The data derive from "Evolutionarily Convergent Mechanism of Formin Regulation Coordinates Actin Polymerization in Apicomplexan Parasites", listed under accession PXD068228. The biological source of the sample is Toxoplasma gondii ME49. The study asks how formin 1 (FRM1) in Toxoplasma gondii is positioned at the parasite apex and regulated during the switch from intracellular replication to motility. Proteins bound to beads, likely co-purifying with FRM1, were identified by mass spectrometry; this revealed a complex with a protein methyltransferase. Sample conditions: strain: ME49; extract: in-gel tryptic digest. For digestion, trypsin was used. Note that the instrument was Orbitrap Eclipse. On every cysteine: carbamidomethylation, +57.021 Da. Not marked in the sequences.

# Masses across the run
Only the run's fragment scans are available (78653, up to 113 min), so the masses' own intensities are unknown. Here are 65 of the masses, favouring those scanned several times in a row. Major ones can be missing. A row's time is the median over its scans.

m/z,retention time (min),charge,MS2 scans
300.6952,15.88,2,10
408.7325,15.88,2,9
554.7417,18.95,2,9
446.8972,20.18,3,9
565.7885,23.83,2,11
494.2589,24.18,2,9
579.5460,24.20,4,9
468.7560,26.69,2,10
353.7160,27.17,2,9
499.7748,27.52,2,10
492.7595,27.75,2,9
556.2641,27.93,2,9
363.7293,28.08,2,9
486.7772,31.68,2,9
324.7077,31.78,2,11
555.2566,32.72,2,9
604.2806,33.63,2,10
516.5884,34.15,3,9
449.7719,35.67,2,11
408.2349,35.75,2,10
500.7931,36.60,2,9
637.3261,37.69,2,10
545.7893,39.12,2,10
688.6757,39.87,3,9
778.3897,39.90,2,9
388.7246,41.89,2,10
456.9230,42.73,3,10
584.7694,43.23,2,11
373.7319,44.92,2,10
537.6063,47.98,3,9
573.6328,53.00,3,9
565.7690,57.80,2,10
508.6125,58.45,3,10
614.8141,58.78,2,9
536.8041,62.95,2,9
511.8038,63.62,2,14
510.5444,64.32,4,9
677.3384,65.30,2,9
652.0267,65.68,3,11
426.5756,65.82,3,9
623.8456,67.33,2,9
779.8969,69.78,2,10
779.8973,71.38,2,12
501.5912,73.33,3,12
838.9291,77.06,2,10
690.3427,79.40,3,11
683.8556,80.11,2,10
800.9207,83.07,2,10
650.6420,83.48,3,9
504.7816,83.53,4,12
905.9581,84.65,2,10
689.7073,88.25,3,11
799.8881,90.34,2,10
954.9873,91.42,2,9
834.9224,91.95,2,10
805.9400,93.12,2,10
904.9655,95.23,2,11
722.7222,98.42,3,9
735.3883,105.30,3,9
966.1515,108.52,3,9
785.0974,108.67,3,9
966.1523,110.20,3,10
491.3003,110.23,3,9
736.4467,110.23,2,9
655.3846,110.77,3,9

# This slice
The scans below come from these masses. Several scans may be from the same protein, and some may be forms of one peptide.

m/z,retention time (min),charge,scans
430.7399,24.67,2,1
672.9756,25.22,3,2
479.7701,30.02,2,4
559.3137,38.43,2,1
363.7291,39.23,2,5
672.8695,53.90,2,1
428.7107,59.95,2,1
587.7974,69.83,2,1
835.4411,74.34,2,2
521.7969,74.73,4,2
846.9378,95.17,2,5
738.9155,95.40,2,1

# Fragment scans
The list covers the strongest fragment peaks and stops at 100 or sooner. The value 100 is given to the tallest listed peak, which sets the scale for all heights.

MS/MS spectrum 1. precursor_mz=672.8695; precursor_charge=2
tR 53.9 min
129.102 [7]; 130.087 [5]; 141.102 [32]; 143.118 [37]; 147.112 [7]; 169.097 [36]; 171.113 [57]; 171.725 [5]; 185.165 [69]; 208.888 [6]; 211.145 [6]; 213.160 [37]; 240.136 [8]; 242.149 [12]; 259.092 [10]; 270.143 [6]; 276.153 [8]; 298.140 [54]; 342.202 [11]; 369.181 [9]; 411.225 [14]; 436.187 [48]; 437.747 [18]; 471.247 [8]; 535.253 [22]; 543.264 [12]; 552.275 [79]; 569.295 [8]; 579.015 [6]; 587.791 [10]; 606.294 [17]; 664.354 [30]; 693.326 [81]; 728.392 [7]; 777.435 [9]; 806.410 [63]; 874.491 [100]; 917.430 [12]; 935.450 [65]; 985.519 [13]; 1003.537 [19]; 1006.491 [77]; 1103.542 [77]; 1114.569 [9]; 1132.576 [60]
Peak annotations: y1 147.112 | y2 276.153 | y6 664.354 | y7 777.435 | y8 874.491 | y8++ 437.747 | y9 1003.537 | y10 1132.576 | b2 213.160 | b3 342.202 | b4 471.247 | y1-H2O 129.102 | y1-NH3 130.087 | y9-H2O 985.519 | y10-H2O 1114.569 | a2 185.165
Likeliest peptide: LVEEPISSTLEK
Estimated probability: 0.99
Source protein: Cupin domain-containing protein (TGME49_213040, S8F8V9)

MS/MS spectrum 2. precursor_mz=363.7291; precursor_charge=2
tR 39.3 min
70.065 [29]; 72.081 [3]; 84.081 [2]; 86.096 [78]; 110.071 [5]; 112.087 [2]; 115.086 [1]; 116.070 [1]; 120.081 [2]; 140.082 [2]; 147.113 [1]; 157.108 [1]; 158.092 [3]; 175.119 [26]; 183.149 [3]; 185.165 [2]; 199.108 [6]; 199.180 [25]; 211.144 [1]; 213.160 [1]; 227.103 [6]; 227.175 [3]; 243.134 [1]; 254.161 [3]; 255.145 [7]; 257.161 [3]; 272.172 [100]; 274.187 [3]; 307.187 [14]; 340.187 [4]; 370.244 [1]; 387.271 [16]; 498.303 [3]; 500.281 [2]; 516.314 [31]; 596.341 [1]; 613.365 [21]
Peak annotations: none
Likeliest peptide: not identified

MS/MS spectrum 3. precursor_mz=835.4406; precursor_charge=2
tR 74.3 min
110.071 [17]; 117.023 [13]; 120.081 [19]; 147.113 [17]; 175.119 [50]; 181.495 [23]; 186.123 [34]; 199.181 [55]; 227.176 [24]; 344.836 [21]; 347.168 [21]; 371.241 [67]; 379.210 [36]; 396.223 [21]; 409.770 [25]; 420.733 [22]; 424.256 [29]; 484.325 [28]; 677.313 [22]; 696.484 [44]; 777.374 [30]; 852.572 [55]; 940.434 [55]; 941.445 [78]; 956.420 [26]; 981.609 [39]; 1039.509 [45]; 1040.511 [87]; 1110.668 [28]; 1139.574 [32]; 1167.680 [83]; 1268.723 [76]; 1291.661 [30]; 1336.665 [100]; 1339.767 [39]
Peak annotations: y1 175.119 | y3 371.241 | y4 484.325 | y6 696.484 | y8 852.572 | y9 981.609 | y10 1110.668 | y11 1167.680 | y12 1268.723 | y13 1339.767
Likeliest peptide: SGGEATGEEGVLVLPVR
Estimated probability: 0.99
Source protein: Cupin domain-containing protein (TGME49_213040, S8F8V9)

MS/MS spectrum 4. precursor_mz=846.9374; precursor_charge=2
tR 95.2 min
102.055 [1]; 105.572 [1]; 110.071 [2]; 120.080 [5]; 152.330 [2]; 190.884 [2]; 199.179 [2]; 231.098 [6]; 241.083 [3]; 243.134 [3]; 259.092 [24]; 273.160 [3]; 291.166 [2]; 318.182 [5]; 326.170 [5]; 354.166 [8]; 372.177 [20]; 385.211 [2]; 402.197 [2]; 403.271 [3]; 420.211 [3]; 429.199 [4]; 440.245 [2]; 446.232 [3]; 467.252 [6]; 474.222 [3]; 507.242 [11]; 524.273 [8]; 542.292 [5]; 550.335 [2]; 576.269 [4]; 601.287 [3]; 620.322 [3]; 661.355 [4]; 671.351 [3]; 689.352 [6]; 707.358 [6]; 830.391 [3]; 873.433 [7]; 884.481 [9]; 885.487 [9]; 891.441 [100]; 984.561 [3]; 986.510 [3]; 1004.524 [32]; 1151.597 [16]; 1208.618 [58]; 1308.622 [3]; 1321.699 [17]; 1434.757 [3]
Peak annotations: y3 291.166 | y4 420.211 | y5 507.242 | y6 620.322 | y7 707.358 | y9 891.441 | y10 1004.524 | y11 1151.597 | y12 1208.618 | y13 1321.699 | y13++ 661.355 | b2 259.092 | b3 372.177 | b6 689.352 | b9 986.510 | y4-H2O 402.197 | y9-H2O 873.433 | b2-H2O 241.083 | b3-H2O 354.166 | b4-H2O 467.252 | b5-H2O 524.273 | a1 102.055 | a2 231.098 | EL internal 243.134 | LGF internal 318.182 | LPSS internal 385.211 | PSSLSE internal 601.287 | F immonium 120.080
Likeliest peptide: EELLGFLPSSLSEGSK
Estimated probability: 0.99
Source protein: SNARE associated Golgi protein (TGME49_279370, S8EVP7)

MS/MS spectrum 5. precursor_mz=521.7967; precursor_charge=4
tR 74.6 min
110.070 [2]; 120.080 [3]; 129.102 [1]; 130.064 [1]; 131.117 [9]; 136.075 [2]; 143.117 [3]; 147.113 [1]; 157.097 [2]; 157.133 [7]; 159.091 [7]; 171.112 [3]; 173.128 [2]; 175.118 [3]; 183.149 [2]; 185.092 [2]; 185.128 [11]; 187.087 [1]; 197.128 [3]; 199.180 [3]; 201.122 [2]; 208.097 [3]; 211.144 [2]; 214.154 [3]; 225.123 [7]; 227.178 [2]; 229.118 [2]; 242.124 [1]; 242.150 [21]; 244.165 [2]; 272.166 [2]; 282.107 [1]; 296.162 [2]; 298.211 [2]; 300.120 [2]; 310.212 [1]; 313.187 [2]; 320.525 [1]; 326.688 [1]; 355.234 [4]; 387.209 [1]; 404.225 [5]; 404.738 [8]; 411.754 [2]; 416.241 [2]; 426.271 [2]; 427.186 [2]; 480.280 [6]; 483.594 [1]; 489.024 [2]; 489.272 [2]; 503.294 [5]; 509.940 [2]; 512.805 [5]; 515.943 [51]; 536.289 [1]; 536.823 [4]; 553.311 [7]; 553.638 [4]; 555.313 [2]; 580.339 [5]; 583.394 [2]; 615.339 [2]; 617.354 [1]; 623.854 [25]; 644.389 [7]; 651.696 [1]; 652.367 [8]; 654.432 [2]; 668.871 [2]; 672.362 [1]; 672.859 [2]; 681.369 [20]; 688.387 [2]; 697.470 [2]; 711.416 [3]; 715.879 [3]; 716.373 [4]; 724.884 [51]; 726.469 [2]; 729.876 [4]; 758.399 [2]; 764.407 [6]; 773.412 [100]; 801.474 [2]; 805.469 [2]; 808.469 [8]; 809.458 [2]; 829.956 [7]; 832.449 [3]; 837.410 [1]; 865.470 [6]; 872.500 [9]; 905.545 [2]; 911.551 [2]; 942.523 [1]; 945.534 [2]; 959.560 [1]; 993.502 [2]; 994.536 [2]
Peak annotations: y1 175.118 | y5 553.311 | y7++ 411.754 | y8 959.560 | y8++ 480.280 | y8+++ 320.525 | y9++ 536.823 | y10++ 580.339 | y11++ 623.854 | y11+++ 416.241 | y12++ 681.369 | y13++ 724.884 | y13+++ 483.594 | y14++ 773.412 | y14+++ 515.943 | y15++ 829.956 | y15+++ 553.638 | y16++ 865.470 | b2 242.150 | b3 355.234 | b4 426.271 | b13++ 688.387 | y5-NH3 536.289 | y7-NH3 805.469 | y8-NH3 942.523 | y11-NH3++ 615.339 | y12-H2O++ 672.362 | y12-NH3++ 672.859 | y13-H2O++ 715.879 | y13-NH3++ 716.373 | y14-H2O++ 764.407 | b2-NH3 225.123 | a2 214.154 | PS-CO internal 157.097 | LA-CO internal 157.133 | SL-CO internal 173.128 | LP-CO internal 183.149 | PS internal 185.092 | LA internal 185.128 | SL internal 201.122 | LP internal 211.144 | PSD-H2O internal 282.107 | LAL internal 298.211 | PSD internal 300.120 | QLA internal 313.187 | H immonium 110.070
Likeliest peptide: LQLALPSDSSLHLRPPSPR
Estimated probability: 0.99
Source protein: Cupin domain-containing protein (TGME49_213040, S8F8V9)

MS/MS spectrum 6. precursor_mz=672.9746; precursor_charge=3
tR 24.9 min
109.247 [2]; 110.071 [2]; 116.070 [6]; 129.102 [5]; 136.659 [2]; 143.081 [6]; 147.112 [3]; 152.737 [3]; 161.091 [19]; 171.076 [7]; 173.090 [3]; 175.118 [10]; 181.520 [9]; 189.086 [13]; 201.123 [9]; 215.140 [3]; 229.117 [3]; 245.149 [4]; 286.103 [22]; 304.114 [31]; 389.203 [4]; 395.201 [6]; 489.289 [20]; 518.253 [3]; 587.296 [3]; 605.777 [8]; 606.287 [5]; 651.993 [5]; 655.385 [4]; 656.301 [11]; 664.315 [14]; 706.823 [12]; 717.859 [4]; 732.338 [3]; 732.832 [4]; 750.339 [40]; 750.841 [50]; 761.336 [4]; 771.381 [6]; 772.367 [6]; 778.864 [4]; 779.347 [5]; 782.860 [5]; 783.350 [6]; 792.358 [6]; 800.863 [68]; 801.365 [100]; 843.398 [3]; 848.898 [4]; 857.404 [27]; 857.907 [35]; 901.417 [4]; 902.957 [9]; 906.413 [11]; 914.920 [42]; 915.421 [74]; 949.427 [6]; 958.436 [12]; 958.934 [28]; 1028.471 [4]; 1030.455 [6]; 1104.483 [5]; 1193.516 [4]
Peak annotations: y1 175.118 | y4 489.289 | y4++ 245.149 | y7++ 395.201 | y10++ 605.777 | y11++ 656.301 | y12++ 706.823 | y13++ 750.339 | y14++ 800.863 | y15++ 857.404 | y16++ 914.920 | y17++ 958.436 | b2 189.086 | b3 304.114 | y5-NH3 587.296 | y7-H2O 771.381 | y7-NH3 772.367 | y8-NH3 901.417 | y9-NH3 1030.455 | y10-NH3 1193.516 | y14-NH3++ 792.358 | y15-NH3++ 848.898 | y16-NH3++ 906.413 | y17-H2O++ 949.427 | b2-H2O 171.076 | b3-H2O 286.103 | a2 161.091 | DL-CO internal 201.123 | LT internal 215.140 | DL internal 229.117 | y13++ isotope 750.841 | y14++ isotope 801.365 | y15++ isotope 857.907 | y16++ isotope 915.421
Likeliest peptide: TSDLTSTTYEEGQDGTRR
Estimated probability: 0.99
Source protein: Cupin domain-containing protein (TGME49_213040, S8F8V9)

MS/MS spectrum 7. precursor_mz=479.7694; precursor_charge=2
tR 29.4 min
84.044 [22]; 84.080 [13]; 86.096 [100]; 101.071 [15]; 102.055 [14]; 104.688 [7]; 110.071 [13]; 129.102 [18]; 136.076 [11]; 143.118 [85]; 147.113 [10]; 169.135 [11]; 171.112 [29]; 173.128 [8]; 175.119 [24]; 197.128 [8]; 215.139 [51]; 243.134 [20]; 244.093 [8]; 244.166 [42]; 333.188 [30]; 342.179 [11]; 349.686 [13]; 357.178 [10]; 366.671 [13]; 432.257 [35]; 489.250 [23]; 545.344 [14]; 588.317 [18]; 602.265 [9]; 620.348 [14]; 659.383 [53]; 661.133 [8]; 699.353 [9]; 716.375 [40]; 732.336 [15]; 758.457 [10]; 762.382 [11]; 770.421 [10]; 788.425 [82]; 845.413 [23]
Peak annotations: y1 175.119 | y3 333.188 | y4 432.257 | y5 545.344 | y6 659.383 | y7 788.425 | b2 171.112 | y7-H2O 770.421 | a2 143.118 | EN internal 244.093 | ENL internal 357.178 | E-H2O immonium 84.044 | L/I immonium 86.096 | E immonium 102.055
Likeliest peptide: AVENLVSAR
Estimated probability: 0.99
Source protein: Uncharacterized protein (TGME49_263840, S8F8D3)
Looks chimeric with: LEQVNMPK, charge 2, m/z 479.76; its peaks: y1 147.113 | b2 243.134 | y2 244.166 | y4 489.250 | y5 588.317 | y6 716.375 | y7 845.413

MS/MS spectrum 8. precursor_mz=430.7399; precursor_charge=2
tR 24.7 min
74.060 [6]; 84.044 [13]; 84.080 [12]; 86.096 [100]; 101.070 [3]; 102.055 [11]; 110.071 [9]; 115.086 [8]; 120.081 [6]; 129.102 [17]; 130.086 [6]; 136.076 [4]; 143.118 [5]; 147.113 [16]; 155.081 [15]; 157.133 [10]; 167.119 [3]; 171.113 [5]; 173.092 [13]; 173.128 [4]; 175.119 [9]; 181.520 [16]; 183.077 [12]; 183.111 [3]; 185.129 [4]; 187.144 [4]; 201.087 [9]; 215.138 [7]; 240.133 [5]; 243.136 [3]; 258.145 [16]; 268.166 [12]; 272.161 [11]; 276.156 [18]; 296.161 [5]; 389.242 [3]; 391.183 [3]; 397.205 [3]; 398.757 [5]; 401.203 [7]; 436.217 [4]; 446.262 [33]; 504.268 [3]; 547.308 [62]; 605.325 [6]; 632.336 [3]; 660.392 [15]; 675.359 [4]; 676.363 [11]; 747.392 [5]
Peak annotations: y1 147.113 | y2 276.156 | y3 389.242 | y4 446.262 | y5 547.308 | y6 660.392 | b2 201.087 | y1-H2O 129.102 | y1-NH3 130.086 | y2-H2O 258.145 | b2-H2O 183.077 | b3-H2O 296.161 | b4-H2O 397.205 | a1 102.055 | a2 173.092 | GL-CO internal 143.118 | AI-CO internal 157.133 | GL internal 171.113 | AI internal 185.129 | IT-CO internal 187.144 | IT internal 215.138 | LE internal 243.136 | ITG internal 272.161 | TGLE internal 401.203 | T immonium 74.060 | E-H2O immonium 84.044 | K-NH3 immonium 84.080 | L/I immonium 86.096
Likeliest peptide: EAITGLEK
Estimated probability: 0.99
Source protein: SNARE associated Golgi protein (TGME49_279370, S8EVP7)

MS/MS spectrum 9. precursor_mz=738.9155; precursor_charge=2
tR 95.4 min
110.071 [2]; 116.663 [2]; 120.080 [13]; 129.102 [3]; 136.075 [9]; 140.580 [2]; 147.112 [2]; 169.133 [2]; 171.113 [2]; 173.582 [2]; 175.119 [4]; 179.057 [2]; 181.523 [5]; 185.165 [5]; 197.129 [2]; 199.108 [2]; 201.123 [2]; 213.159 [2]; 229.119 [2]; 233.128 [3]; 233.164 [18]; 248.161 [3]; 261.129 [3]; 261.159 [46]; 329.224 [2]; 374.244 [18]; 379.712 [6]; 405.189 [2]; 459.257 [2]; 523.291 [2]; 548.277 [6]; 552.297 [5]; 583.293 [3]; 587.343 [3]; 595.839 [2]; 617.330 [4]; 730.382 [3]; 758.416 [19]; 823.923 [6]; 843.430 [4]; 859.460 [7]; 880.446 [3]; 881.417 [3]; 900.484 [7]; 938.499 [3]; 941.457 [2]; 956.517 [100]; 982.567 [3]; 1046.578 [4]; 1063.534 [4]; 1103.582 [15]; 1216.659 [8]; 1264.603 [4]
Peak annotations: y1 175.119 | y5 548.277 | y7 758.416 | y7++ 379.712 | y8 859.460 | y9 956.517 | y10 1103.582 | y10++ 552.297 | y11 1216.659 | b2 261.159 | b3 374.244 | y9-H2O 938.499 | a2 233.164 | PT-CO internal 171.113 | PT internal 199.108 | LS internal 201.123 | LFPT internal 459.257 | F immonium 120.080
Likeliest peptide: LFLFPTPLSSAQR
Estimated probability: 0.99
Source protein: Uncharacterized protein (TGME49_263840, S8F8D3)

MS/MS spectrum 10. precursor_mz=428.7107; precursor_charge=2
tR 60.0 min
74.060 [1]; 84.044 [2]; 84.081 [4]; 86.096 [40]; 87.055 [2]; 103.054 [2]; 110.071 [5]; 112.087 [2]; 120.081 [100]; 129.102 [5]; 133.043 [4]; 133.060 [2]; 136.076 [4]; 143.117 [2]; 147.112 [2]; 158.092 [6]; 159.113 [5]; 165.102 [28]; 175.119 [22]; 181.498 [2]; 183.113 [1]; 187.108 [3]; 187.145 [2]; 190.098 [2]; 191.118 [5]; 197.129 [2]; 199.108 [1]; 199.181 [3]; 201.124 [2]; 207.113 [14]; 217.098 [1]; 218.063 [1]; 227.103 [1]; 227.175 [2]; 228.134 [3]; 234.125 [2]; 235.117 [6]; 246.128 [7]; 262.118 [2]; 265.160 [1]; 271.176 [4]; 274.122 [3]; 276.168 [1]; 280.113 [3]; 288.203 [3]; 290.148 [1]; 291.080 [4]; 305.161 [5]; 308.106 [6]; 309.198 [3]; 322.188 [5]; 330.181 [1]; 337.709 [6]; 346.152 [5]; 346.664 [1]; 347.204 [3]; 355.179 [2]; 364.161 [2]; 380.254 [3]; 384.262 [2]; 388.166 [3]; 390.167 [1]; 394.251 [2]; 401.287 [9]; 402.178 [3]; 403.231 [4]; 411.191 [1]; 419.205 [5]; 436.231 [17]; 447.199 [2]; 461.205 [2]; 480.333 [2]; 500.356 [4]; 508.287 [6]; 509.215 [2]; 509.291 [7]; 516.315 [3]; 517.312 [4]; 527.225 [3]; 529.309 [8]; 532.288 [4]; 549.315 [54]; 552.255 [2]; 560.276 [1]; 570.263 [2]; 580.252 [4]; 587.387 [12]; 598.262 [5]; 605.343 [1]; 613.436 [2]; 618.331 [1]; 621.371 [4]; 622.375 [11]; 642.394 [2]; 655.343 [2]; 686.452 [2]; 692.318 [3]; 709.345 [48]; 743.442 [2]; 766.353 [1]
Peak annotations: y1 175.119 | y2 288.203 | y5 549.315 | y6 709.345 | y6++ 355.179 | b2 308.106 | y1-NH3 158.092 | y2-NH3 271.176 | y5-NH3 532.288 | y6-NH3 692.318 | y6-NH3++ 346.664 | a2 280.113 | GGL internal 228.134 | FGG internal 262.118 | L/I immonium 86.096 | R-NH3 immonium 112.087 | F immonium 120.081 | C(cam) immonium 133.043
Likeliest peptide: FCFGGLR
Estimated probability: 0.90
Source protein: Uncharacterized protein (TGME49_222100, S8F831)

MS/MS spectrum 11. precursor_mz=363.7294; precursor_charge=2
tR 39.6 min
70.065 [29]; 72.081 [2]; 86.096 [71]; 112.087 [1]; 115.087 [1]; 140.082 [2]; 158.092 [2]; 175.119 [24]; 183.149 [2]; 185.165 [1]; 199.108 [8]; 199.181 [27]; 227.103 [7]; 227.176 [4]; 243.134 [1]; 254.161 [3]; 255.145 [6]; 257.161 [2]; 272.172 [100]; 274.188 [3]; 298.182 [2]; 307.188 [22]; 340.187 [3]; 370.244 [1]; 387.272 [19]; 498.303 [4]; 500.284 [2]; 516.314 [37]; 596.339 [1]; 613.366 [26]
Peak annotations: none
Likeliest peptide: no peptide assigned

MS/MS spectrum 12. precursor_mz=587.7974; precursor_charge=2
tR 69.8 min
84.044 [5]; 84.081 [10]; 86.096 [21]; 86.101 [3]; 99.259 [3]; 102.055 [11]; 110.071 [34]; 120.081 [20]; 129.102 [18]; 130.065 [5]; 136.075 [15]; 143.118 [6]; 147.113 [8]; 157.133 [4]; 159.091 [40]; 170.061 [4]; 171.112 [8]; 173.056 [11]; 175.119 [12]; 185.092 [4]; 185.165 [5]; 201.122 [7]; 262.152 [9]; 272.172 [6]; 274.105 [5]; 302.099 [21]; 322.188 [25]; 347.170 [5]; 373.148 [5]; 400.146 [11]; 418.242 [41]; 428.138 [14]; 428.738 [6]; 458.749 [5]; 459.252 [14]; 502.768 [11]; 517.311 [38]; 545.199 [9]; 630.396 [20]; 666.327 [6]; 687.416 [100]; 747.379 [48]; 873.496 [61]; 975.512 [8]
Peak annotations: y1 175.119 | y2 262.152 | y4 418.242 | y5 517.311 | y6 630.396 | y7 687.416 | y8 873.496 | b2 173.056 | b3 302.099 | b5 545.199 | y8-NH3++ 428.738 | a3 274.105 | GL-CO internal 143.118 | GL internal 171.112 | E-H2O immonium 84.044 | L/I immonium 86.096 | E immonium 102.055 | W immonium 159.091
Likeliest peptide: DGEWGLVGVSR
Estimated probability: 0.99
Source protein: Cupin domain-containing protein (TGME49_213040, S8F8V9)

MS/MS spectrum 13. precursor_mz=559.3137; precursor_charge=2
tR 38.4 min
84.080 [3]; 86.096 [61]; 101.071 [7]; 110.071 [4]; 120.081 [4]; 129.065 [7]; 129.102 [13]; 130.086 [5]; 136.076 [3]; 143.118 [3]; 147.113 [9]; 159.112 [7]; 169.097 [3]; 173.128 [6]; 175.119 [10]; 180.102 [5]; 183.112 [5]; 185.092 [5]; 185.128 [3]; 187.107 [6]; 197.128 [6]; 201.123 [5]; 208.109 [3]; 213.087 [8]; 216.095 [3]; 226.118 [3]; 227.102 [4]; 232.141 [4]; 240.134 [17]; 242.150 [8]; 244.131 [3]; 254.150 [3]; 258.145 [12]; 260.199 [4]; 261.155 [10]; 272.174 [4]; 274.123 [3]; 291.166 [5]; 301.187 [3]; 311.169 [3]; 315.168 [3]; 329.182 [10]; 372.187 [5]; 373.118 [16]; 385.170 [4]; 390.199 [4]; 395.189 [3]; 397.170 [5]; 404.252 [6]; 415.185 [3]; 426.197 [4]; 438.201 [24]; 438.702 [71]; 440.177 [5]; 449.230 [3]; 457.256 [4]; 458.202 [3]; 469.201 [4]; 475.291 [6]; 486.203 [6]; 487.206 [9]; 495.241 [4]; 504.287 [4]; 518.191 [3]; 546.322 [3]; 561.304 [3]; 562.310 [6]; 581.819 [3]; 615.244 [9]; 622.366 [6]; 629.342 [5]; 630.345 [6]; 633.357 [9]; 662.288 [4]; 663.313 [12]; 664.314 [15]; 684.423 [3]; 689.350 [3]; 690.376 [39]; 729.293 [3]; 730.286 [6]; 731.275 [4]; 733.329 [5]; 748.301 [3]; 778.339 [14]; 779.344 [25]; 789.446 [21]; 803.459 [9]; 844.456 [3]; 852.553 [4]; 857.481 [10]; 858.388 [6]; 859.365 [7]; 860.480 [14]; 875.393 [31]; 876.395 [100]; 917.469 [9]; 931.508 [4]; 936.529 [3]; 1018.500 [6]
Peak annotations: y1 147.113 | y3 291.166 | y4 404.252 | y5 475.291 | y6 546.322 | y7 633.357 | y8 690.376 | y9 789.446 | y10 860.480 | b3 258.145 | b4 329.182 | y1-H2O 129.102 | y1-NH3 130.086 | b3-H2O 240.134 | b4-H2O 311.169 | a4 301.187 | VGS-H2O internal 226.118 | VGS internal 244.131 | AVGS internal 315.168 | K-NH3 immonium 84.080 | L/I immonium 86.096
Likeliest peptide: GSLAVGSAALGSK
Estimated probability: 0.99
Source protein: Uncharacterized protein (TGME49_263840, S8F8D3)
Looks chimeric with: GALPDCLENK, charge 2, m/z 558.77; its peaks: b2 129.065 | b3 242.150 | y2 261.155 | y3 390.199 | y5 663.313 | y6 778.339 | y7 875.393

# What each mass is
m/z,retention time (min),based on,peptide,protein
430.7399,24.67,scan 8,EAITGLEK,SNARE associated Golgi protein (S8EVP7)
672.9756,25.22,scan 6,TSDLTSTTYEEGQDGTRR,Cupin domain-containing protein (S8F8V9)
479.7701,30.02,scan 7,AVENLVSAR,Uncharacterized protein (S8F8D3)
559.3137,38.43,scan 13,GSLAVGSAALGSK,Uncharacterized protein (S8F8D3)
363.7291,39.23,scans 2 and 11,no label,-
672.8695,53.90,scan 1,LVEEPISSTLEK,Cupin domain-containing protein (S8F8V9)
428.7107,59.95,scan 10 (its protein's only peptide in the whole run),FCFGGLR,Uncharacterized protein (S8F831) (rests on one peptide)
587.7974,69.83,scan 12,DGEWGLVGVSR,Cupin domain-containing protein (S8F8V9)
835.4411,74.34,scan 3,SGGEATGEEGVLVLPVR,Cupin domain-containing protein (S8F8V9)
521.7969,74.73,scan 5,LQLALPSDSSLHLRPPSPR,Cupin domain-containing protein (S8F8V9)
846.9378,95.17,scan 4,EELLGFLPSSLSEGSK,SNARE associated Golgi protein (S8EVP7)
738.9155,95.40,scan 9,LFLFPTPLSSAQR,Uncharacterized protein (S8F8D3)

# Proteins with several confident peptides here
- Scans 1, 3, 5, 6 and 12: 5 peptides of Cupin domain-containing protein (TGME49_213040, S8F8V9). These scans cover residues 1292-1310, 1383-1394, 1459-1469, 1543-1559 and 1692-1709 of its 1825 residues.
- Scans 4 and 8: 2 peptides of SNARE associated Golgi protein (TGME49_279370, S8EVP7). These scans cover residues 132-147 and 270-277 of its 421 residues.
- Scans 7, 9 and 13: 3 peptides of Uncharacterized protein (TGME49_263840, S8F8D3). These scans cover residues 207-215, 349-361 and 491-503 of its 939 residues.